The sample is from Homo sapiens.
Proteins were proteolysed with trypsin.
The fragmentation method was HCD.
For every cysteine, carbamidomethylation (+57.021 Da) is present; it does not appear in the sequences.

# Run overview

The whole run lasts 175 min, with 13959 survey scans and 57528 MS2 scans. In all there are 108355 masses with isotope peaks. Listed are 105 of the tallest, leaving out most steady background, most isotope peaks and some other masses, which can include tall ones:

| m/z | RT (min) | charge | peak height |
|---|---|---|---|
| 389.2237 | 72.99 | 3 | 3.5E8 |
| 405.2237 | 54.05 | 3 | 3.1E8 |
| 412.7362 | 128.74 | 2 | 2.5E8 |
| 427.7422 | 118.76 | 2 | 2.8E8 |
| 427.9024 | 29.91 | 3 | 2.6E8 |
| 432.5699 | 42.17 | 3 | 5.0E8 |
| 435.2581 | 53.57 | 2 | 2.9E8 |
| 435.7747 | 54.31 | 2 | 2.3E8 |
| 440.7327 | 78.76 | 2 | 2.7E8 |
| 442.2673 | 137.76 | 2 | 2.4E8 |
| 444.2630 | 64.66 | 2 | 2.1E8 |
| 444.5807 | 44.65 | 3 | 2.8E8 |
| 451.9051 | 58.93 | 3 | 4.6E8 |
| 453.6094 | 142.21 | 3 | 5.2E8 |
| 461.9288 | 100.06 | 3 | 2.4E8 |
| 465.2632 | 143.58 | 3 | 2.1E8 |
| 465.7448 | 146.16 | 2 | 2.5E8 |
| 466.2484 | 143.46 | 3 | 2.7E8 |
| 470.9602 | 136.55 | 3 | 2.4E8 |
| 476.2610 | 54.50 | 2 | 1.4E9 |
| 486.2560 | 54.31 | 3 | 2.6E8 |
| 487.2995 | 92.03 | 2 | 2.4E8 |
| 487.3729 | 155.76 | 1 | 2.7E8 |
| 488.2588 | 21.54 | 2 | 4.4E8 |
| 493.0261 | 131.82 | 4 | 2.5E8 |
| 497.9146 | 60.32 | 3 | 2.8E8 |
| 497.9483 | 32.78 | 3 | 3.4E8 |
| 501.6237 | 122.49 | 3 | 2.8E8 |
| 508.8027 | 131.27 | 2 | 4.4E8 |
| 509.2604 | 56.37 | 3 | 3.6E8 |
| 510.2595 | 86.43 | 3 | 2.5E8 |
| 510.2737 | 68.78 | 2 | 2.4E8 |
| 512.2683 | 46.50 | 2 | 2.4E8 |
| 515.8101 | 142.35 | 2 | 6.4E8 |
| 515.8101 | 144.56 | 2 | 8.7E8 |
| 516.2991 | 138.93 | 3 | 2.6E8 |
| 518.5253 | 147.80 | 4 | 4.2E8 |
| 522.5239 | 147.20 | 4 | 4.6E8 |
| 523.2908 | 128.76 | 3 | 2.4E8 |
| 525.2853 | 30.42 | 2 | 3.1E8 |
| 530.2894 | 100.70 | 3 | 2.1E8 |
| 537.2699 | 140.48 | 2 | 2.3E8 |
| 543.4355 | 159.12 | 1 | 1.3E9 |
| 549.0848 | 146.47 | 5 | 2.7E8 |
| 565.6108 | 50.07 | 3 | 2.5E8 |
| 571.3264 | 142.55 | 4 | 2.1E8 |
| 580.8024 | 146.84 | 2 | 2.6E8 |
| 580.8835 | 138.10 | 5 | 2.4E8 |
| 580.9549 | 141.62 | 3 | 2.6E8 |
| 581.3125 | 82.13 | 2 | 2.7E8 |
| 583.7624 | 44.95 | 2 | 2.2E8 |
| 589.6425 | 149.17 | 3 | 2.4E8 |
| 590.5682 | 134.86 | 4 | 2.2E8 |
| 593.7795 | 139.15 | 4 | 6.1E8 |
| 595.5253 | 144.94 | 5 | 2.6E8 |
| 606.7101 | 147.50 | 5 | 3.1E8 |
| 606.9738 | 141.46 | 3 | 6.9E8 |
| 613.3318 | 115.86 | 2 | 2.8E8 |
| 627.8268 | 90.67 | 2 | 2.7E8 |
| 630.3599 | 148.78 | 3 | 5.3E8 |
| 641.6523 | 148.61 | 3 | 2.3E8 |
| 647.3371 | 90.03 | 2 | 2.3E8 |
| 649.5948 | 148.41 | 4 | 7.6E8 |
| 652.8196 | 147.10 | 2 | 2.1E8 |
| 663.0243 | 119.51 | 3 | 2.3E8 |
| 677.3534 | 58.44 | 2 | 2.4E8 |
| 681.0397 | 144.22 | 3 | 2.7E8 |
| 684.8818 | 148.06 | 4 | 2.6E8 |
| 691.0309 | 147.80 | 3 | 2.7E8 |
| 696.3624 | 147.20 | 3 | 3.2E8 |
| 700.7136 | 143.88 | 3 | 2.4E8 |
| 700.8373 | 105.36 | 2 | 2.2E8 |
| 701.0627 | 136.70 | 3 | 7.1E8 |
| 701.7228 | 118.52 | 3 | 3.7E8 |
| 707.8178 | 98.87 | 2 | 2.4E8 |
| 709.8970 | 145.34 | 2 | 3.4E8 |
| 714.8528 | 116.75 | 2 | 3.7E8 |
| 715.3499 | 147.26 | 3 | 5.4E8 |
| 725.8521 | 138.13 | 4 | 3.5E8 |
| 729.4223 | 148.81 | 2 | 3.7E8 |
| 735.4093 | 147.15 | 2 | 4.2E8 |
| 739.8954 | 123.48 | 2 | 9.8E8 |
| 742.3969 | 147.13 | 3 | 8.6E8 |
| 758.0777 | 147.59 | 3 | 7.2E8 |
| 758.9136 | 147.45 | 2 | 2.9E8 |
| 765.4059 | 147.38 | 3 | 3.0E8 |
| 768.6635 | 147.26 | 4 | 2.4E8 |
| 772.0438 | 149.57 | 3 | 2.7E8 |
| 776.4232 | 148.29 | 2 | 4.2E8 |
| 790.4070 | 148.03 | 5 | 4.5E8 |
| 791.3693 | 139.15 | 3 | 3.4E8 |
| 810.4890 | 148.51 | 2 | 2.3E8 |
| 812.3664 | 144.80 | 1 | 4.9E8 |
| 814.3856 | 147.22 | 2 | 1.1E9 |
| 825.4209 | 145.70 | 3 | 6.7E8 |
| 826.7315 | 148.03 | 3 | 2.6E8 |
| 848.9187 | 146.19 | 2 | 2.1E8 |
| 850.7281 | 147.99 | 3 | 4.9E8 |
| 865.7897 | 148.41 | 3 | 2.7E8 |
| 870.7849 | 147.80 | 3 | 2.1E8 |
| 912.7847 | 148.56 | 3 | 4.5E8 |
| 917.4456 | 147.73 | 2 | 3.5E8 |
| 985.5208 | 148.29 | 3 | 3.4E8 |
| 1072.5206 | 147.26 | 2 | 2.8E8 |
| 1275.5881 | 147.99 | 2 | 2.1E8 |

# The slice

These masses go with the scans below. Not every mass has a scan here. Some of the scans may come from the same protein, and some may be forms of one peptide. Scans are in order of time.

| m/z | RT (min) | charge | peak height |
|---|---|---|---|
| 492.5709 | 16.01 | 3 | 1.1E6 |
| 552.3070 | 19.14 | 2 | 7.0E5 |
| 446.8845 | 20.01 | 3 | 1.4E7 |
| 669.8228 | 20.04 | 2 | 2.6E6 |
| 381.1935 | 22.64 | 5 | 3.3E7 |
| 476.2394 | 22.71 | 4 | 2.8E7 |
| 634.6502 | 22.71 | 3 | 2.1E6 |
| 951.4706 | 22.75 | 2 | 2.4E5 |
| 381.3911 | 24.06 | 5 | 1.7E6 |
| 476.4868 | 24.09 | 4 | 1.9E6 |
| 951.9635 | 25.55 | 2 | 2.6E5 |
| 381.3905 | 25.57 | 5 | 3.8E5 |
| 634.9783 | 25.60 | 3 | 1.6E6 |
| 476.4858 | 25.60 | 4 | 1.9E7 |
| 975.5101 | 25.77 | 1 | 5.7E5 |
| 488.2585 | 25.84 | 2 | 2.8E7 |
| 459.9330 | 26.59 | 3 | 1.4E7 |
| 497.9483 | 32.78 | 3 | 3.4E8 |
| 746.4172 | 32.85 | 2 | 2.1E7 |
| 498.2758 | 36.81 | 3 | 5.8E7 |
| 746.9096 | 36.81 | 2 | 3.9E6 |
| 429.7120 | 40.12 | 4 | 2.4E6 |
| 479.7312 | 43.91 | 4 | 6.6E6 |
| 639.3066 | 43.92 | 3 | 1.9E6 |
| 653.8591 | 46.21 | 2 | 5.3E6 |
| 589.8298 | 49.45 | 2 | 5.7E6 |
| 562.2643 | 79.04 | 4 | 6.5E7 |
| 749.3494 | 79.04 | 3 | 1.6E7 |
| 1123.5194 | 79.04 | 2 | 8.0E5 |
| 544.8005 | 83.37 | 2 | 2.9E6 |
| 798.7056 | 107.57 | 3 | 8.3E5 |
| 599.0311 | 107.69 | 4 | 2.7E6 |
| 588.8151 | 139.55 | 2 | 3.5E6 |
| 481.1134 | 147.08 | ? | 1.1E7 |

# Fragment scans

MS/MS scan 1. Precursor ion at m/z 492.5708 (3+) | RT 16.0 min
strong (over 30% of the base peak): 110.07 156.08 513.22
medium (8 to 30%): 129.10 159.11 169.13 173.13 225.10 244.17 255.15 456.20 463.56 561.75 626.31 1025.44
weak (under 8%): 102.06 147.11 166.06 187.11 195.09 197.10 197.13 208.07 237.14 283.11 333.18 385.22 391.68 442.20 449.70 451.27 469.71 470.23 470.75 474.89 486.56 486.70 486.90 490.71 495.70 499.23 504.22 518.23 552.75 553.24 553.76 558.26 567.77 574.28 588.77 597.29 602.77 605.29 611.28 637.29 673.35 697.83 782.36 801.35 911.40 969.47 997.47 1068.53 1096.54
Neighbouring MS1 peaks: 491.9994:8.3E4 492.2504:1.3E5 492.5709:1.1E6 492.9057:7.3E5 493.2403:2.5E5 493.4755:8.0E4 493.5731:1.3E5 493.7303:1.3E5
Ion assignments: {"156.08": "y1", "513.22": "b9^2", "110.07": "H immonium", "225.10": "b2", "561.75": "b10^2", "255.15": "y2", "1025.44": "b9", "626.31": "y11^2", "463.56": "y12^3", "456.20": "b8^2", "169.13": "int(PV-28)", "611.28": "b11^2", "197.10": "a2", "391.68": "b7^2", "451.27": "y4", "504.22": "b9-18^2", "553.24": "b10-17^2", "782.36": "b7", "237.14": "y2-18", "911.40": "b8", "197.13": "int(PV)", "552.75": "b10-18^2", "486.90": "p-17^3", "195.09": "int(HG)", "486.56": "p-18^3", "102.06": "E immonium", "602.77": "b11-17^2"}
Sequence: SHGRTQDENPVVH
Confidence in the match: confident
From: Myelin basic protein (MBP, P02686)

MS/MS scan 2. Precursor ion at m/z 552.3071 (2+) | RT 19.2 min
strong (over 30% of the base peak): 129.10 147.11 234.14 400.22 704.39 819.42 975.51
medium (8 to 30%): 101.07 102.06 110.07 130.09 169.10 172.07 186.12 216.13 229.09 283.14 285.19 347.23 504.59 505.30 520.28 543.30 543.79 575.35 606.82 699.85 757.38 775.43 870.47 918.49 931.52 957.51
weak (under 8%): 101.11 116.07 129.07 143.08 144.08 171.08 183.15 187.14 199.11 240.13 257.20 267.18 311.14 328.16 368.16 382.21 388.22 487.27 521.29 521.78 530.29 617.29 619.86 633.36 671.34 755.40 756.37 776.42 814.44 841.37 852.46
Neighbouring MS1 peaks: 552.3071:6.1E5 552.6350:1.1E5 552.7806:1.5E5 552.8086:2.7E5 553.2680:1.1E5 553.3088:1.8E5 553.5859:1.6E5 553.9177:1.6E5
Ion assignments: {"129.10": "y1-18", "704.39": "y7", "819.42": "y8", "975.51": "y10", "400.22": "b4", "147.11": "y1", "234.14": "y2", "543.79": "p-17^2", "130.09": "y1-17", "543.30": "p-18^2", "957.51": "b10", "285.19": "b3", "186.12": "b2", "870.47": "b9", "757.38": "b8", "216.13": "y2-18", "101.07": "Q immonium", "918.49": "y9", "505.30": "y5", "347.23": "y3", "169.10": "b2-17", "382.21": "b4-18", "633.36": "y6", "101.11": "a1", "267.18": "b3-18", "257.20": "a3", "852.46": "b9-18"}
Sequence: KGVDAQGTLSK
Confidence in the match: confident
From: Myelin basic protein (MBP, P02686)

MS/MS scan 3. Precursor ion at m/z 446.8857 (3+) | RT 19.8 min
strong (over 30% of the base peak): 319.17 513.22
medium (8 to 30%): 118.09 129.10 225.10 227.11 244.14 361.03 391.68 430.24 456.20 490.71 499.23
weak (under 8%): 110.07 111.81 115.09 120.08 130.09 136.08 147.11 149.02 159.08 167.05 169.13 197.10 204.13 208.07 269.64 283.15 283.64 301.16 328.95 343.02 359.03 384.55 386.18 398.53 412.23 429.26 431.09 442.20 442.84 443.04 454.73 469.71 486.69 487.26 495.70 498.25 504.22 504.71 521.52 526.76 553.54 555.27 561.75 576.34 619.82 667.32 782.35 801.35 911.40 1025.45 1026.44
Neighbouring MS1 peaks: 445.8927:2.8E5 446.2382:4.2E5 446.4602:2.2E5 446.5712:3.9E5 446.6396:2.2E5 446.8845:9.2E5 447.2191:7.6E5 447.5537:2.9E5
Against scan 1, this peptide measures about 137.06 Da lighter. Shared peaks include scan 1's b2, b7, b7^2, b8, b8^2, b9, b9^2 and b10^2. Shifted by that mass: that scan's y2 to 118.09 (y1 here).
Ion assignments: {"513.22": "b9^2", "456.20": "b8^2", "391.68": "b7^2", "225.10": "b2", "118.09": "y1", "110.07": "H immonium", "504.71": "b9-17^2", "504.22": "b9-18^2", "911.40": "b8", "561.75": "b10^2", "1025.45": "b9", "667.32": "b6", "782.35": "b7", "197.10": "a2"}
Sequence: SHGRTQDENPVV
Confidence in the match: confident
From: Myelin basic protein (MBP, P02686)

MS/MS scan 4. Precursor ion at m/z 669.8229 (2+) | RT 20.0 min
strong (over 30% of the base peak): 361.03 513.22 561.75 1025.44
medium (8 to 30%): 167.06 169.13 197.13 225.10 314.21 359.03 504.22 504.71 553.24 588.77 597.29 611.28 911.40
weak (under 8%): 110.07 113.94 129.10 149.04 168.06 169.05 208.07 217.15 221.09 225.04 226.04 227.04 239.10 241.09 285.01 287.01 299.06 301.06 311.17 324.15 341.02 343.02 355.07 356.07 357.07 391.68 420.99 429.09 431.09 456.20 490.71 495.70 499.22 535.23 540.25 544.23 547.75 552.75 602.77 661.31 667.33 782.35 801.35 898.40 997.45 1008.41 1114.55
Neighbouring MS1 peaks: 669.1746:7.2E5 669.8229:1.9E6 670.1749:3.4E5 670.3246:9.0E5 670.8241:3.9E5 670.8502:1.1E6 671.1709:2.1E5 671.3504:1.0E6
The same neutral mass as scan 3, at another charge and at about the same time. The peaks in common include that scan's b6, b7, b7^2, b8, b8^2, b9, b9^2 and b10^2.
Ion assignments: {"513.22": "b9^2", "561.75": "b10^2", "1025.44": "b9", "169.13": "int(PV-28)", "197.13": "int(PV)", "314.21": "y3", "611.28": "b11^2", "225.10": "b2", "504.71": "b9-17^2", "504.22": "b9-18^2", "911.40": "b8", "553.24": "b10-17^2", "782.35": "b7", "602.77": "b11-17^2", "456.20": "b8^2", "997.45": "a9", "391.68": "b7^2", "1114.55": "y10", "1008.41": "b9-17", "552.75": "b10-18^2", "661.31": "p-17^2", "217.15": "y2", "667.33": "b6", "110.07": "H immonium", "311.17": "int(NPV)"}
Sequence: SHGRTQDENPVV
Confidence in the match: confident
From: Myelin basic protein (MBP, P02686)

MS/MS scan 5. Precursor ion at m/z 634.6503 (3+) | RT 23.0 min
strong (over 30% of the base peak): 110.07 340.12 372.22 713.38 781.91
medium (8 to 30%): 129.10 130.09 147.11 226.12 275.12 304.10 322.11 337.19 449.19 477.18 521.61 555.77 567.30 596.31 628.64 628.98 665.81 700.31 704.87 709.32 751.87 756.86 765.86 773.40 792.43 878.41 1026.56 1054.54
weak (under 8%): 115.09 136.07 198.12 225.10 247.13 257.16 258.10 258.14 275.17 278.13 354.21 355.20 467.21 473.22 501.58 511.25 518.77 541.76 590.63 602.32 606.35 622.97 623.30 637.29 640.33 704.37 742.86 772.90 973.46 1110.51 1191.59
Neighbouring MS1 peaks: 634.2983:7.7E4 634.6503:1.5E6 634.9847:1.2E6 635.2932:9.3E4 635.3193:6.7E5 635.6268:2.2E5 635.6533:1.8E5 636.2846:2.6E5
Ion assignments: {"713.38": "y13^2", "372.22": "y3", "781.91": "y14^2", "340.12": "b3", "110.07": "H immonium", "700.31": "b13-18^2", "756.86": "b14-18^2", "628.98": "p-17^3", "129.10": "y1-18", "477.18": "b4", "226.12": "int(PQ)", "765.86": "b14^2", "709.32": "b13^2", "449.19": "a4", "147.11": "y1", "596.31": "y16^3", "322.11": "b3-18", "130.09": "y1-17", "628.64": "p-18^3", "555.77": "b10^2", "878.41": "b16^2", "704.87": "y13-17^2", "521.61": "y14^3", "567.30": "y15^3", "665.81": "b12^2", "773.40": "y14-17^2", "792.43": "y7", "275.12": "int(HH)", "258.14": "y2-17", "637.29": "b11^2", "275.17": "y2", "973.46": "b9", "473.22": "int(TAHY)", "355.20": "y3-17", "772.90": "y14-18^2", "257.16": "y2-18", "198.12": "int(PQ-28)", "354.21": "y3-18", "225.10": "int(SH)", "247.13": "int(HH-28)", "136.07": "Y immonium", "704.37": "y13-18^2", "1110.51": "b10"}
Sequence: DSHHPARTAHYGSLPQK
Confidence in the match: confident
From: Myelin basic protein (MBP, P02686)

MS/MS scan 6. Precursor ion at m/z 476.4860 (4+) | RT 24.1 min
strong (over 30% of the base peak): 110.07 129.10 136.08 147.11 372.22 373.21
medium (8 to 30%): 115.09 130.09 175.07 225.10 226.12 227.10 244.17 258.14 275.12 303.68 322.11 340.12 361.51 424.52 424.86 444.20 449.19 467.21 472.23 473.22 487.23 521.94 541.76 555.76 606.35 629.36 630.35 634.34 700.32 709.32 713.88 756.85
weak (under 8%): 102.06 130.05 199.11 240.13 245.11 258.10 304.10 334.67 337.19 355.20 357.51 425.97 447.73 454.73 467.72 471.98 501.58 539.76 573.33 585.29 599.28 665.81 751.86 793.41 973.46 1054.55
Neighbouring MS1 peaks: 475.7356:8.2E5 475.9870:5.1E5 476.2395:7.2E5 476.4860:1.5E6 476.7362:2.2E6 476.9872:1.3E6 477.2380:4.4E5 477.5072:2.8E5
Compared with scan 5, this peptide measures about 0.99 Da heavier. The peaks in common include scan 5's b3, b9, b10^2, b12^2, b13^2 and y1. Moved by the same mass, divided by the ion's charge: that scan's y3 to 373.21, y7 to 793.41, y13^2 to 713.88, y14^3 to 521.94.
Ion assignments: {"110.07": "H immonium", "136.08": "Y immonium", "129.10": "y1-18", "147.11": "y1", "373.21": "y3", "555.76": "b10^2", "130.09": "y1-17", "700.32": "b13-18^2", "630.35": "y6", "340.12": "b3", "709.32": "b13^2", "227.10": "int(PQ(deam))", "713.88": "y13^2", "521.94": "y14^3", "322.11": "b3-18", "634.34": "int(PARTAH)", "756.85": "b14-18^2", "473.22": "b13^3", "275.12": "int(HH)", "175.07": "a2", "487.23": "b9^2", "258.14": "y2-18", "472.23": "p-17^4", "225.10": "int(SH)", "444.20": "b12^3", "973.46": "b9", "425.97": "y15^4", "355.20": "y3-18", "199.11": "int(PQ(deam)-28)", "665.81": "b12^2", "793.41": "y7", "471.98": "p-18^4", "573.33": "y5", "447.73": "y16^4"}
Sequence: DSHHPARTAHYGSLPQ(deam)K
Confidence in the match: probable
From: Myelin basic protein (MBP, P02686)

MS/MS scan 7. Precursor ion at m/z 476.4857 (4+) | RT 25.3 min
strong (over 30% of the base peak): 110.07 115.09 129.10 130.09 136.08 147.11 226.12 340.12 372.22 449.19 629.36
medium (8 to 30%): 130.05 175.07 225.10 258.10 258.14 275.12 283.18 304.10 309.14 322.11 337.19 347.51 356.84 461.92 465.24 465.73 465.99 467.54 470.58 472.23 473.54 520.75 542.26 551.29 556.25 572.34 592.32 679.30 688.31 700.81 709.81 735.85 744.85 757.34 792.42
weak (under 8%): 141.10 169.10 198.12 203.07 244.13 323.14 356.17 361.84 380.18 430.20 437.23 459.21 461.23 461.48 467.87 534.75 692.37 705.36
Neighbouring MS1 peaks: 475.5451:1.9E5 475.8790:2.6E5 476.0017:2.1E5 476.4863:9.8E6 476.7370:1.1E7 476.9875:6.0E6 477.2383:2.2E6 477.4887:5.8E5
Compared with scan 5, this peptide measures about 0.98 Da heavier. Shared peaks include scan 5's b3, y1, y3 and y7. Shifted by that mass, divided by the ion's charge: scan 5's b10^2 to 556.25, b13^2 to 709.81.
Ion assignments: {"110.07": "H immonium", "372.22": "y3", "136.08": "Y immonium", "129.10": "y1-18", "629.36": "y6", "226.12": "int(PQ)", "340.12": "b3", "147.11": "y1", "130.09": "y1-17", "792.42": "y7", "700.81": "b13-18^2", "175.07": "a2", "275.12": "int(HH)", "551.29": "y10^2", "709.81": "b13^2", "322.11": "b3-18", "473.54": "b13^3", "757.34": "b14-18^2", "465.24": "y8^2", "225.10": "int(SH)", "472.23": "p-17^4", "572.34": "y5", "258.14": "y2-17", "556.25": "b10^2", "203.07": "b2", "323.14": "b6^2", "459.21": "int(SHHP)", "198.12": "int(PQ-28)", "141.10": "int(PA-28)", "169.10": "int(PA)", "705.36": "y13-17^2"}
Sequence: DSHHPAR(cit)TAHYGSLPQK
Confidence in the match: probable
From: Myelin basic protein (MBP, P02686)

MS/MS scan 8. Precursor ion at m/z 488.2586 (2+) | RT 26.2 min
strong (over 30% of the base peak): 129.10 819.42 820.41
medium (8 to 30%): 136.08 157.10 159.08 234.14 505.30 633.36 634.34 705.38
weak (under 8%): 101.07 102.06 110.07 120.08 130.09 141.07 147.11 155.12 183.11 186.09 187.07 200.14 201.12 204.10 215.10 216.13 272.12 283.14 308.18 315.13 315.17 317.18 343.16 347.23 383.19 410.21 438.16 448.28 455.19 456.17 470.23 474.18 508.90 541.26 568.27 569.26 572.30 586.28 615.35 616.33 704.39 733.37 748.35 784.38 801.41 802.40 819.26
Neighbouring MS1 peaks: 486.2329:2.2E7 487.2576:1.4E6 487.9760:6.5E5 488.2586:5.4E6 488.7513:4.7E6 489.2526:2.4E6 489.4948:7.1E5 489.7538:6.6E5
Against scan 2, this peptide measures about 128.10 Da lighter. Recurring here: that scan's y1, y2, y3, y5, y6, y7 and y8. Moved by the same mass: that scan's b3 to 157.10 (b2 here), b4 to 272.12 (b3 here).
Ion assignments: {"129.10": "a2", "819.42": "y8", "157.10": "b2", "505.30": "y5", "159.08": "int(GT)", "633.36": "y6", "234.14": "y2", "272.12": "b3", "187.07": "int(DA)", "616.33": "y6-17", "802.40": "y8-17", "147.11": "y1", "347.23": "y3", "704.39": "y7", "130.09": "y1-17", "448.28": "y4", "801.41": "y8-18", "101.07": "Q immonium", "315.17": "a4", "216.13": "y2-18", "410.21": "y8^2", "615.35": "y6-18", "308.18": "y6-18^2", "183.11": "int(LS-18)", "317.18": "y6^2", "315.13": "int(DAQ)", "186.09": "int(QG)", "141.07": "int(GT-18)", "201.12": "int(LS)", "215.10": "int(VD)", "343.16": "b4"}
Sequence: GVDAQGTLSK
Confidence in the match: confident
From: Myelin basic protein (MBP, P02686)

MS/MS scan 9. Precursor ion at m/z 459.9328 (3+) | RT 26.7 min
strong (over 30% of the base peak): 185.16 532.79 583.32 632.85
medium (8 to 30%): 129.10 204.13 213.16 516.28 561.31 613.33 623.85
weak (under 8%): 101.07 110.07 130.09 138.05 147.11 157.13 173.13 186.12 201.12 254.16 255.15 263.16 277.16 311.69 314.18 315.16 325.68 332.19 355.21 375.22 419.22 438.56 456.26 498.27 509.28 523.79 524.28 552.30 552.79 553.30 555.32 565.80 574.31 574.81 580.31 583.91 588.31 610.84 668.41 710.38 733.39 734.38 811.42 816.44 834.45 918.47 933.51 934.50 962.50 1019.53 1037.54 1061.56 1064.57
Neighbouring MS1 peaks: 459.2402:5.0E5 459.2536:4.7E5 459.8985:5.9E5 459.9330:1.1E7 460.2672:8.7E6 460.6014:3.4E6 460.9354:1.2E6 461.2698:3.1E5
Ion assignments: {"583.32": "y11^2", "185.16": "a2", "632.85": "y12^2", "532.79": "y10^2", "213.16": "b2", "204.13": "y2", "623.85": "y12-18^2", "516.28": "y5", "129.10": "y1-18", "613.33": "y6", "710.38": "y7", "574.81": "y11-17^2", "574.31": "y11-18^2", "147.11": "y1", "315.16": "y3-17", "456.26": "int(TPRT)", "186.12": "y2-18", "524.28": "y10-17^2", "101.07": "Q immonium", "130.09": "y1-17", "332.19": "y3", "668.41": "b6", "173.13": "int(VT-28)", "201.12": "int(VT)", "355.21": "int(TPR)", "419.22": "y4", "811.42": "y8", "1064.57": "y10", "523.79": "y10-18^2", "498.27": "y5-18", "254.16": "int(PR)"}
Sequence: IVTPRTPPPSQGK
Confidence in the match: confident
From: Myelin basic protein (MBP, P02686)

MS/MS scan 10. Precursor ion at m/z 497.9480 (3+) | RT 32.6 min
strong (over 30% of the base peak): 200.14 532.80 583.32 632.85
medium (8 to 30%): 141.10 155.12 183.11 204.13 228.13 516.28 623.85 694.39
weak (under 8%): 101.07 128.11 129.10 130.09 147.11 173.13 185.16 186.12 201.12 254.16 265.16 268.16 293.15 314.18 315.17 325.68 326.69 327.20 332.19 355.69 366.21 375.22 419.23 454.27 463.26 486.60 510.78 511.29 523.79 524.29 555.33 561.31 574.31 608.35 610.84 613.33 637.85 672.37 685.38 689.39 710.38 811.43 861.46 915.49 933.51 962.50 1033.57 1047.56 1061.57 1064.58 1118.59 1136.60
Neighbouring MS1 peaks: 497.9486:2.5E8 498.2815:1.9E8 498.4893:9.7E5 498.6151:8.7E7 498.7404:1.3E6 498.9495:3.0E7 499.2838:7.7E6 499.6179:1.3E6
Compared with scan 9, this peptide measures about 114.05 Da heavier. Shared peaks include scan 9's y5, y6, y7, y8, y10, y10^2, y11^2 and y12^2. Shifted by that mass: scan 9's b2 to 327.20 (b3 here).
Ion assignments: {"200.14": "a2", "632.85": "y12^2", "583.32": "y11^2", "532.80": "y10^2", "228.13": "b2", "204.13": "y2", "183.11": "int(VT-18)", "623.85": "y12-18^2", "516.28": "y5", "129.10": "y1-18", "613.33": "y6", "1064.58": "y10", "173.13": "int(VT-28)", "710.38": "y7", "201.12": "int(VT)", "524.29": "y10-17^2", "147.11": "y1", "186.12": "y2-18", "315.17": "y3-17", "332.19": "y3", "314.18": "y3-18", "689.39": "y13^2", "327.20": "b3", "523.79": "y10-18^2", "130.09": "y1-17", "574.31": "y11-18^2", "101.07": "Q immonium", "419.23": "y4", "355.69": "y7^2", "1047.56": "y10-17", "454.27": "int(VTPR)", "811.43": "y8", "254.16": "int(PR)"}
Sequence: NIVTPRTPPPSQGK
Confidence in the match: confident
From: Myelin basic protein (MBP, P02686)

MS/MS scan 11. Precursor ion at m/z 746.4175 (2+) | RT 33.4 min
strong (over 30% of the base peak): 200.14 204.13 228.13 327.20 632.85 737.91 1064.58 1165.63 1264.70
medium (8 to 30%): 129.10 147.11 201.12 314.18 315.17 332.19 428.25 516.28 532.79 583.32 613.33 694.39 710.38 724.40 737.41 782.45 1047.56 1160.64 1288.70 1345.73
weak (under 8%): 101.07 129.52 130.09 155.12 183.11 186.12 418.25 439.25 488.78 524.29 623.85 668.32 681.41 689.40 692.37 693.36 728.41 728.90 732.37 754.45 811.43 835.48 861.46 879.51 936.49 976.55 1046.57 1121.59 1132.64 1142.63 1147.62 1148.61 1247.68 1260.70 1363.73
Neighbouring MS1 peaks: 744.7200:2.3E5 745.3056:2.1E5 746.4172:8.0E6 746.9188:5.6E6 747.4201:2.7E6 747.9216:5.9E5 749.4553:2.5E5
The same neutral mass as scan 10, in a different charge state. Shared peaks include that scan's y6, y7, y8, y10, y10^2, y11^2, y12^2 and y13^2.
Ion assignments: {"200.14": "a2", "228.13": "b2", "1064.58": "y10", "1264.70": "y12", "1165.63": "y11", "204.13": "y2", "632.85": "y12^2", "737.91": "p-17^2", "327.20": "b3", "710.38": "y7", "782.45": "b7", "737.41": "p-18^2", "1288.70": "b12", "1160.64": "b11", "583.32": "y11^2", "532.79": "y10^2", "129.10": "y1-18", "613.33": "y6", "428.25": "b4", "1345.73": "b13", "315.17": "y3-17", "147.11": "y1", "516.28": "y5", "332.19": "y3", "1047.56": "y10-17", "314.18": "y3-18", "201.12": "int(VT)", "754.45": "a7", "1260.70": "a12", "1148.61": "y11-17", "186.12": "y2-18", "183.11": "int(VT-18)", "689.40": "y13^2", "1247.68": "y12-17", "681.41": "b6", "130.09": "y1-17", "1046.57": "y10-18", "623.85": "y12-18^2", "524.29": "y10-17^2", "1142.63": "b11-18", "692.37": "y7-18", "811.43": "y8", "488.78": "b9^2", "1147.62": "y11-18", "976.55": "b9", "693.36": "y7-17", "879.51": "b8", "101.07": "Q immonium"}
Sequence: NIVTPRTPPPSQGK
Confidence in the match: confident
From: Myelin basic protein (MBP, P02686)

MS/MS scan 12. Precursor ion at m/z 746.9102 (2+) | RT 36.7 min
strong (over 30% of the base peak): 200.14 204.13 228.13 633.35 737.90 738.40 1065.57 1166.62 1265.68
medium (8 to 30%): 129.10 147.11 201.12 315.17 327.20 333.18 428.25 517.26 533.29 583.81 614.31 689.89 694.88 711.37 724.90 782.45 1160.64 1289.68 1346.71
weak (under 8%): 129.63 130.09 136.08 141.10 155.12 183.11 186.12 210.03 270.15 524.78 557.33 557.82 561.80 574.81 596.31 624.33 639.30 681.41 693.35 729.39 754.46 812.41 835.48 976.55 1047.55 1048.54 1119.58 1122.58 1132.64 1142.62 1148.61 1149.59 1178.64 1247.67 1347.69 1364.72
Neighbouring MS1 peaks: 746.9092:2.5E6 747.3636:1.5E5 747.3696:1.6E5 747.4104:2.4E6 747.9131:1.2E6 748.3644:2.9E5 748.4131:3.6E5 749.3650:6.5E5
Against scan 10, the neutral mass is about 0.98 Da heavier. Shared peaks include scan 10's b2, b3, y1 and y2. Shifted by that mass: that scan's y3 to 333.18, y5 to 517.26, y6 to 614.31, y7 to 711.37, y8 to 812.41.
Ion assignments: {"200.14": "a2", "228.13": "b2", "1065.57": "y10", "1265.68": "y12", "1166.62": "y11", "633.35": "y12^2", "204.13": "y2", "738.40": "p-17^2", "737.90": "p-18^2", "327.20": "b3", "583.81": "y11^2", "1160.64": "b11", "711.37": "y7", "1289.68": "b12", "782.45": "b7", "333.18": "y3", "533.29": "y10^2", "147.11": "y1", "614.31": "y6", "129.10": "y1-18", "428.25": "b4", "1346.71": "b13", "201.12": "int(VT)", "689.89": "y13^2", "315.17": "y3-18", "517.26": "y5", "130.09": "y1-17", "624.33": "y12-18^2", "1148.61": "y11-18", "183.11": "int(VT-18)", "754.46": "a7", "186.12": "y2-18", "1247.67": "y12-18", "1047.55": "y10-18", "681.41": "b6", "574.81": "y11-18^2", "693.35": "y7-18", "1132.64": "a11", "1149.59": "y11-17", "1142.62": "b11-18", "976.55": "b9", "1048.54": "y10-17", "812.41": "y8", "596.31": "y6-18", "524.78": "y10-17^2"}
Sequence: NIVTPRTPPPSQ(deam)GK
Confidence in the match: confident
From: Myelin basic protein (MBP, P02686)

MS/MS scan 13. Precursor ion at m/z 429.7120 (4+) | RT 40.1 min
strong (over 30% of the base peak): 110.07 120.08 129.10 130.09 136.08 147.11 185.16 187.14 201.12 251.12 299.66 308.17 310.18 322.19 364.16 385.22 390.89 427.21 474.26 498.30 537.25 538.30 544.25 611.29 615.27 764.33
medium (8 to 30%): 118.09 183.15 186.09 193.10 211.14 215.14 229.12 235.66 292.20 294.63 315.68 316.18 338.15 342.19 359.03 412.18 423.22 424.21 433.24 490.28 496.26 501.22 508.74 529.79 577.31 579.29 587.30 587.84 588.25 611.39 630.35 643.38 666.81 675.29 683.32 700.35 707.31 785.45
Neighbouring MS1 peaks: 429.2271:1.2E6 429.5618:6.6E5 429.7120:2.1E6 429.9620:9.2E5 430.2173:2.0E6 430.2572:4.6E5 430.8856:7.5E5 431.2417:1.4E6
Ion assignments: {"136.08": "Y immonium", "310.18": "y2", "129.10": "y1-18", "120.08": "F immonium", "147.11": "y1", "427.21": "y8^2", "130.09": "y1-17", "537.25": "y10^2", "496.26": "b5", "508.74": "y9^2", "342.19": "b3", "186.09": "b2", "683.32": "b7-17", "700.35": "b7"}
Sequence: GQRPGFGYGGRASDYK
Confidence in the match: confident
From: Myelin basic protein (MBP, P02686)

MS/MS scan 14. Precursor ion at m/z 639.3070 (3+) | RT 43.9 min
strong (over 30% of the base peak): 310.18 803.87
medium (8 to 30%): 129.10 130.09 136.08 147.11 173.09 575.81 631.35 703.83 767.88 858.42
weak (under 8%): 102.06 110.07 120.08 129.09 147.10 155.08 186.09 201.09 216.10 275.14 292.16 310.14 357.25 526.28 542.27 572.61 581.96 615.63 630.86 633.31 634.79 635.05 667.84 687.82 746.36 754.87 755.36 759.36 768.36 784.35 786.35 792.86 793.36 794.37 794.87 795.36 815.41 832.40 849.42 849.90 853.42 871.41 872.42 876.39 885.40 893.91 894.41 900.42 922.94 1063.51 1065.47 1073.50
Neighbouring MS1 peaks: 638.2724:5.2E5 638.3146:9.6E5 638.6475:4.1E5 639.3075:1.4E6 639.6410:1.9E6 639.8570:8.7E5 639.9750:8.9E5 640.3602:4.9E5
Compared with scan 13, the neutral mass is about 200.08 Da heavier. Recurring here: that scan's y1 and y2. Shifted by that mass: scan 13's b3 to 542.27 (b5 here), b7 to 900.42 (b9 here).
Ion assignments: {"803.87": "b16^2", "310.18": "y2", "147.11": "y1", "858.42": "y16^2", "173.09": "a2", "130.09": "y1-17", "136.08": "Y immonium", "885.40": "b17^2", "201.09": "b2", "849.90": "y16-17^2", "795.36": "b16-17^2", "292.16": "y2-18", "794.87": "b16-18^2", "542.27": "b5", "687.82": "y13^2", "572.61": "y16^3", "853.42": "y8", "922.94": "y17^2", "849.42": "y16-18^2", "900.42": "b9", "633.31": "p-18^3", "746.36": "b15^2", "120.08": "F immonium", "615.63": "y17^3", "876.39": "b17-18^2", "1073.50": "y10"}
Sequence: AEGQRPGFGYGGRASDYK
Confidence in the match: confident
From: Myelin basic protein (MBP, P02686)

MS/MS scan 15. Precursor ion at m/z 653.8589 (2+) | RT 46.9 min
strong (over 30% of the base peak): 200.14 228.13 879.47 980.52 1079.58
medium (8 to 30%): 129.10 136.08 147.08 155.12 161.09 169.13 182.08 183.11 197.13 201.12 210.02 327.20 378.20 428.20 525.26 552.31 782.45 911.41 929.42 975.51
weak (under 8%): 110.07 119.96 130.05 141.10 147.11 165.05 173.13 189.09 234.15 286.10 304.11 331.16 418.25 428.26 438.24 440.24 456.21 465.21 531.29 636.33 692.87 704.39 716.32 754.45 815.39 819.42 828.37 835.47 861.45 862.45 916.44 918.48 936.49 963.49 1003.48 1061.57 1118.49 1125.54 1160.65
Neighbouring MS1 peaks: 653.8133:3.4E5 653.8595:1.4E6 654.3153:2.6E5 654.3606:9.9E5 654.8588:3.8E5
Compared with scan 11, this peptide measures about 185.12 Da lighter. Shared peaks include that scan's b2, b3, b7 and b11. Moved by the same mass, divided by the ion's charge: that scan's y3 to 147.08 (y1 here), y5 to 331.16 (y3 here), y7 to 525.26 (y5 here), y10 to 879.47 (y8 here), y10^2 to 440.24 (y8^2 here).
Ion assignments: {"200.14": "a2", "1079.58": "y10", "228.13": "b2", "879.47": "y8", "980.52": "y9", "327.20": "b3", "525.26": "y5", "147.08": "y1", "183.11": "int(VT-18)", "201.12": "int(VT)", "782.45": "b7", "1061.57": "y10-18", "1160.65": "b11", "130.05": "y1-17", "440.24": "y8^2", "173.13": "int(VT-28)", "862.45": "y8-17", "331.16": "y3", "861.45": "y8-18", "754.45": "a7", "531.29": "y10-18^2", "963.49": "y9-17"}
Sequence: NIVTPRTPPPSQ
Confidence in the match: confident
From: Myelin basic protein (MBP, P02686)

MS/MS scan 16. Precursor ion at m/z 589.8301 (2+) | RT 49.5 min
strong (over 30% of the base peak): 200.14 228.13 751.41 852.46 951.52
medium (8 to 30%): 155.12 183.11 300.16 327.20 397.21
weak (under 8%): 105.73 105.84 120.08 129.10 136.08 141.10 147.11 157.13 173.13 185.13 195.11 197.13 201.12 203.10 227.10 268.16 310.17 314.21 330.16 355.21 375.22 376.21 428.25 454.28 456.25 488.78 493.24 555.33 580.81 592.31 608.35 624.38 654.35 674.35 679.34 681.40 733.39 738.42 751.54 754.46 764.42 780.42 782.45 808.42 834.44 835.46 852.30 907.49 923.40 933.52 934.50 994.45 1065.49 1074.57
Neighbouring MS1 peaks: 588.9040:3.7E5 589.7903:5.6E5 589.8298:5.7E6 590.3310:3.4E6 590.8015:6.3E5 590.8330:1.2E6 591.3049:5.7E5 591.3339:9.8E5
Against scan 15, the neutral mass is about 128.06 Da lighter. The peaks in common include scan 15's b2, b3 and b7. Moved by the same mass, divided by the ion's charge: scan 15's y3 to 203.10 (y2 here), y5 to 397.21 (y4 here), y8 to 751.41 (y7 here), y8^2 to 376.21 (y7^2 here), y9 to 852.46 (y8 here).
Ion assignments: {"200.14": "a2", "951.52": "y9", "228.13": "b2", "852.46": "y8", "751.41": "y7", "327.20": "b3", "397.21": "y4", "183.11": "int(VT-18)", "300.16": "y3", "201.12": "int(VT)", "428.25": "b4", "754.46": "a7", "782.45": "b7", "933.52": "y9-18", "203.10": "y2", "173.13": "int(VT-28)", "733.39": "y7-18", "355.21": "int(TPR)", "376.21": "y7^2", "456.25": "int(TPRT)", "454.28": "int(VTPR)", "195.11": "int(PP)", "834.44": "y8-18", "934.50": "y9-17", "488.78": "b9^2", "310.17": "b3-17", "654.35": "y6", "314.21": "int(IVT)", "681.40": "b6"}
Sequence: NIVTPRTPPPS
Confidence in the match: confident
From: Myelin basic protein (MBP, P02686)

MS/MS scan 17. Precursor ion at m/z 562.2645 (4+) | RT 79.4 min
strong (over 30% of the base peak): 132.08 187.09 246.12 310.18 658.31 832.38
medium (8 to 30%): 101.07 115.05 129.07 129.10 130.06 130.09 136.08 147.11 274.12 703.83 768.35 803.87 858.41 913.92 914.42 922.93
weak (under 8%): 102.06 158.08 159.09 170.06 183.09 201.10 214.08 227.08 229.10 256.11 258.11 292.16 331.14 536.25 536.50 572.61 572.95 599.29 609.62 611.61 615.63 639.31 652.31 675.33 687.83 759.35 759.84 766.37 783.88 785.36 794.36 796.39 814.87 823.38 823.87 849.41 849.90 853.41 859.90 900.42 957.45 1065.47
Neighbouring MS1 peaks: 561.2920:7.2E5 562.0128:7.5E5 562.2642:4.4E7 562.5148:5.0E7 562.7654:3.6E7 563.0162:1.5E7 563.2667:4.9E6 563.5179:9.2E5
Relative to scan 14, the neutral mass is about 330.13 Da heavier. The peaks in common include scan 14's y1, y2, y8, y13^2, y16^2, y16^3, y17^2 and y17^3.
Ion assignments: {"832.38": "b16^2", "310.18": "y2", "246.12": "a2", "658.31": "y19^3", "274.12": "b2", "147.11": "y1", "129.10": "y1-18", "115.05": "int(GG)", "922.93": "y17^2", "858.41": "y16^2", "914.42": "y17-17^2", "130.09": "y1-17", "136.08": "Y immonium", "129.07": "int(GA)", "101.07": "Q immonium", "913.92": "y17-18^2", "615.63": "y17^3", "159.09": "W immonium", "102.06": "E immonium", "292.16": "y2-18", "572.95": "y16^3 iso1", "796.39": "y7", "331.14": "b3", "823.87": "b16-17^2", "572.61": "y16^3", "849.90": "y16-17^2", "639.31": "y12^2", "687.83": "y13^2", "823.38": "b16-18^2", "853.41": "y8", "849.41": "y16-18^2", "256.11": "b2-18", "258.11": "int(GAE)"}
Sequence: SWGAEGQRPGFGYGGRASDYK
Confidence in the match: confident
From: Myelin basic protein (MBP, P02686)

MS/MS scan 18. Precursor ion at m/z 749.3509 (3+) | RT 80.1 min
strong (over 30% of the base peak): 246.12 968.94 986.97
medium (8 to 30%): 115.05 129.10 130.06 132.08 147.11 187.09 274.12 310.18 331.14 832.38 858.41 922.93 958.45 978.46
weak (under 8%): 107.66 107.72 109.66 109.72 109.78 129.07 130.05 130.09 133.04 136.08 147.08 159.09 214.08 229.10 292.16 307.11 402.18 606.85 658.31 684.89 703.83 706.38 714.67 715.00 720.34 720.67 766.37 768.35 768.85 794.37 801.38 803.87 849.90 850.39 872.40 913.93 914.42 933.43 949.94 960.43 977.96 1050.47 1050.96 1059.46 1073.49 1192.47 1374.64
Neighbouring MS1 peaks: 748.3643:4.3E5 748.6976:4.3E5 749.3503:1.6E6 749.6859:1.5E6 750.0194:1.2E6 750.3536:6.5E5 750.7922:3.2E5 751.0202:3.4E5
Same neutral mass as scan 17, at another charge. Recurring here: scan 17's b2, b3, y1, y2, y16^2, y17^2 and y19^3.
Ion assignments: {"986.97": "y19^2", "246.12": "a2", "968.94": "b19^2", "922.93": "y17^2", "310.18": "y2", "274.12": "b2", "858.41": "y16^2", "331.14": "b3", "115.05": "int(GG)", "958.45": "y18^2", "978.46": "y19-17^2", "129.10": "y1-18", "147.11": "y1", "977.96": "y19-18^2", "914.42": "y17-17^2", "720.67": "y20^3 iso1", "913.93": "y17-18^2", "159.09": "W immonium", "130.09": "y1-17", "849.90": "y16-17^2", "720.34": "y20^3", "147.08": "y2-17^2", "402.18": "b4", "136.08": "Y immonium", "658.31": "y19^3", "1050.47": "b20^2", "872.40": "b8", "1374.64": "y13", "960.43": "b19-17^2", "129.07": "int(GA)", "949.94": "y18-17^2", "292.16": "y2-18"}
Sequence: SWGAEGQRPGFGYGGRASDYK
Confidence in the match: probable
From: Myelin basic protein (MBP, P02686)

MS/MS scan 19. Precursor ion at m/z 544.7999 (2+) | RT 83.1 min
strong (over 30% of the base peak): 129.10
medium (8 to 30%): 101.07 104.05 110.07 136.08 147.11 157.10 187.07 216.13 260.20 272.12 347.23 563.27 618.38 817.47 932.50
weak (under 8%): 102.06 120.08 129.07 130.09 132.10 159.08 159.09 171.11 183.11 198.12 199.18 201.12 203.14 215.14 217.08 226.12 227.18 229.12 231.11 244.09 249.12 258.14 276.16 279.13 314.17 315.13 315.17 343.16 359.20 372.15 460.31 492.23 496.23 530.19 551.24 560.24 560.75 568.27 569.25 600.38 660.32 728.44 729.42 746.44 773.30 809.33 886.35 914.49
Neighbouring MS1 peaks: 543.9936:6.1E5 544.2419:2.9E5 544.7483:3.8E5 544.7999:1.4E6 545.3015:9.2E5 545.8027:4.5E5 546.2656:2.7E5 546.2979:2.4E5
Compared with scan 8, this peptide measures about 113.08 Da heavier. Shared peaks include that scan's b2, b3 and b4. Moved by the same mass: scan 8's y1 to 260.20 (y2 here), y2 to 347.23 (y3 here), y3 to 460.31 (y4 here), y5 to 618.38 (y6 here), y6 to 746.44 (y7 here).
Ion assignments: {"129.10": "a2", "157.10": "b2", "932.50": "y9", "272.12": "b3", "618.38": "y6", "216.13": "int(SK)", "101.07": "Q immonium", "260.20": "y2", "347.23": "y3", "187.07": "int(DA)", "817.47": "y8", "159.08": "int(GT)", "729.42": "y7-17", "343.16": "b4", "746.44": "y7", "201.12": "int(LS)", "460.31": "y4", "315.17": "a4", "132.10": "y1", "600.38": "y6-18", "914.49": "y9-18", "215.14": "int(TL)", "728.44": "y7-18", "183.11": "int(LS-18)", "315.13": "int(DAQ)", "198.12": "int(SK-18)", "372.15": "int(DAQG)"}
Sequence: GVDAQGTLSKI
Confidence in the match: confident
From: Myelin basic protein (MBP, P02686)

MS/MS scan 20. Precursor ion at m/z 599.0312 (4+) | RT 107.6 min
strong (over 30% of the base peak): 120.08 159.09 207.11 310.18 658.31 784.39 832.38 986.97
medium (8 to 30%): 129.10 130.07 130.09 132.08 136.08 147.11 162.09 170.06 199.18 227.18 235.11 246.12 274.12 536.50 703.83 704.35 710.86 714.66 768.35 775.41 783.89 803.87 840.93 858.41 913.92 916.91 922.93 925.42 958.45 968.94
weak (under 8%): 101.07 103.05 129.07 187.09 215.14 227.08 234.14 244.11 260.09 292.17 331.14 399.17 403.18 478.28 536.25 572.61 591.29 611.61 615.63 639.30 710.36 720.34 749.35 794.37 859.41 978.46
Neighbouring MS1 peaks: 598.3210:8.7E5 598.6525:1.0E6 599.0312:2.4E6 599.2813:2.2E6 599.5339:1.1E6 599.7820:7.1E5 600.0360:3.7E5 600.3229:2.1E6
Relative to scan 18, the neutral mass is about 147.06 Da heavier. The peaks in common include that scan's y1, y2, y16^2, y17^2, y18^2, y19^2, y19^3 and y20^3.
Ion assignments: {"120.08": "F immonium", "159.09": "W immonium", "310.18": "y2", "986.97": "y19^2", "658.31": "y19^3", "207.11": "a2", "129.10": "y1-18", "147.11": "y1", "858.41": "y16^2", "136.08": "Y immonium", "922.93": "y17^2", "246.12": "int(SW-28)", "235.11": "b2", "130.09": "y1-17", "958.45": "y18^2", "274.12": "int(SW)", "720.34": "y20^3", "639.30": "y12^2", "615.63": "y17^3", "244.11": "int(WG)", "292.17": "y2-18", "572.61": "y16^3", "101.07": "Q immonium", "978.46": "y19-17^2", "129.07": "int(GA)", "749.35": "y21^3", "331.14": "int(SWG)", "403.18": "b3-18"}
Sequence: FSWGAEGQRPGFGYGGRASDYK
Confidence in the match: probable
From: Myelin basic protein (MBP, P02686)

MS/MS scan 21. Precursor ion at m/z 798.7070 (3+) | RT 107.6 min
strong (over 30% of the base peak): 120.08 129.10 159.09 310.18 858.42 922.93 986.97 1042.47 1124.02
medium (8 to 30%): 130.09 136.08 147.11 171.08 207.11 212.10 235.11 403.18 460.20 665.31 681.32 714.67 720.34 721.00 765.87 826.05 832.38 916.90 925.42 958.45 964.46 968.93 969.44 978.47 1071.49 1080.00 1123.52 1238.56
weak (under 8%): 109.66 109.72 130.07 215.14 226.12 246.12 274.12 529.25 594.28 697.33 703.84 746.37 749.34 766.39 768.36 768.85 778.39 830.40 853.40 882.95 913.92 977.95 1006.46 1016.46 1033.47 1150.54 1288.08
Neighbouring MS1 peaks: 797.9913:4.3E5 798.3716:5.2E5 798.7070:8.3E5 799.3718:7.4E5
Ion assignments: {"986.97": "y19^2", "159.09": "W immonium", "120.08": "F immonium", "310.18": "y2", "1042.47": "b20^2", "1124.02": "y21^2 iso1", "922.93": "y17^2", "129.10": "y1-18", "858.42": "y16^2", "958.45": "y18^2", "1080.00": "y20^2", "207.11": "a2", "720.34": "y20^3", "136.08": "Y immonium", "1123.52": "y21^2", "147.11": "y1", "235.11": "b2", "130.09": "y1-17", "1071.49": "y20-17^2", "460.20": "b4-18", "765.87": "y14^2", "403.18": "b3-18", "274.12": "int(SW)", "1033.47": "b20-18^2", "913.92": "y17-18^2", "977.95": "y19-18^2", "246.12": "int(SW-28)"}
Sequence: FSWGAEGQRPGFGYGGRASDYK via the M+1 peak
Confidence in the match: probable
From: Myelin basic protein (MBP, P02686)

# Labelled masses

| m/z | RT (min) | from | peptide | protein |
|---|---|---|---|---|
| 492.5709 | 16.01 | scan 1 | SHGRTQDENPVVH | MBP |
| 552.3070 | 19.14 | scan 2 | KGVDAQGTLSK | MBP |
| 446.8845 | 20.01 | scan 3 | SHGRTQDENPVV | MBP |
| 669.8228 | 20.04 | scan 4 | SHGRTQDENPVV | MBP |
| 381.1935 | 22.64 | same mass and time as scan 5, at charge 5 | DSHHPARTAHYGSLPQK | MBP |
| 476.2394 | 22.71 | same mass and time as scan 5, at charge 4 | DSHHPARTAHYGSLPQK | MBP |
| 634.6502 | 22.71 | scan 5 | DSHHPARTAHYGSLPQK | MBP |
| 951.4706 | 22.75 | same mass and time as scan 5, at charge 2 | DSHHPARTAHYGSLPQK | MBP |
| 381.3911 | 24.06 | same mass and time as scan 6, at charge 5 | DSHHPARTAHYGSLPQ(deam)K | MBP |
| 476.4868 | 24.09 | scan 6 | DSHHPARTAHYGSLPQ(deam)K | MBP |
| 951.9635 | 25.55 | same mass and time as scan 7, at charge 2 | DSHHPAR(cit)TAHYGSLPQK | MBP |
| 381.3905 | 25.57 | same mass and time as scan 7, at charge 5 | DSHHPAR(cit)TAHYGSLPQK | MBP |
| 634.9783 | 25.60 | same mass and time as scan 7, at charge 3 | DSHHPAR(cit)TAHYGSLPQK | MBP |
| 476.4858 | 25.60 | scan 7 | DSHHPAR(cit)TAHYGSLPQK | MBP |
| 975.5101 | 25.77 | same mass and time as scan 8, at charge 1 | GVDAQGTLSK | MBP |
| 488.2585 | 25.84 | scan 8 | GVDAQGTLSK | MBP |
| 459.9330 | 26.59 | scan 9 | IVTPRTPPPSQGK | MBP |
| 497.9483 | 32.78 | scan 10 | NIVTPRTPPPSQGK | MBP |
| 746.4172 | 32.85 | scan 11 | NIVTPRTPPPSQGK | MBP |
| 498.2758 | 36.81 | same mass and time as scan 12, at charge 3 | NIVTPRTPPPSQ(deam)GK | MBP |
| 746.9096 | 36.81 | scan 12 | NIVTPRTPPPSQ(deam)GK | MBP |
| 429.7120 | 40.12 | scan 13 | GQRPGFGYGGRASDYK | MBP |
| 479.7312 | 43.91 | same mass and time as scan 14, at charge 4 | AEGQRPGFGYGGRASDYK | MBP |
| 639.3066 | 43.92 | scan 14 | AEGQRPGFGYGGRASDYK | MBP |
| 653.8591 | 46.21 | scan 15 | NIVTPRTPPPSQ | MBP |
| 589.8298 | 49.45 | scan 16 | NIVTPRTPPPS | MBP |
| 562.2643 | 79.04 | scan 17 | SWGAEGQRPGFGYGGRASDYK | MBP |
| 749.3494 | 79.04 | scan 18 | SWGAEGQRPGFGYGGRASDYK | MBP |
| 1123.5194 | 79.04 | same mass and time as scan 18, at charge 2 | SWGAEGQRPGFGYGGRASDYK | MBP |
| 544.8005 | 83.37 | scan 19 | GVDAQGTLSKI | MBP |
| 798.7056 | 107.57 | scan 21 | FSWGAEGQRPGFGYGGRASDYK via the M+1 peak | MBP |
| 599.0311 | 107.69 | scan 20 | FSWGAEGQRPGFGYGGRASDYK | MBP |
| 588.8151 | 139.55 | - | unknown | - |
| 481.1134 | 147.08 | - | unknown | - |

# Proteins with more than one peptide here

- Scans 1, 2, 3, 4, 5, 6, 7, 8, 9, 10, 11, 12, 13, 14, 15, 16, 17, 18, 19, 20 and 21: 14 peptides of Myelin basic protein (MBP, P02686). These scans cover residues 193-222, 226-239, 248-269 and 276-287 of its 304 residues.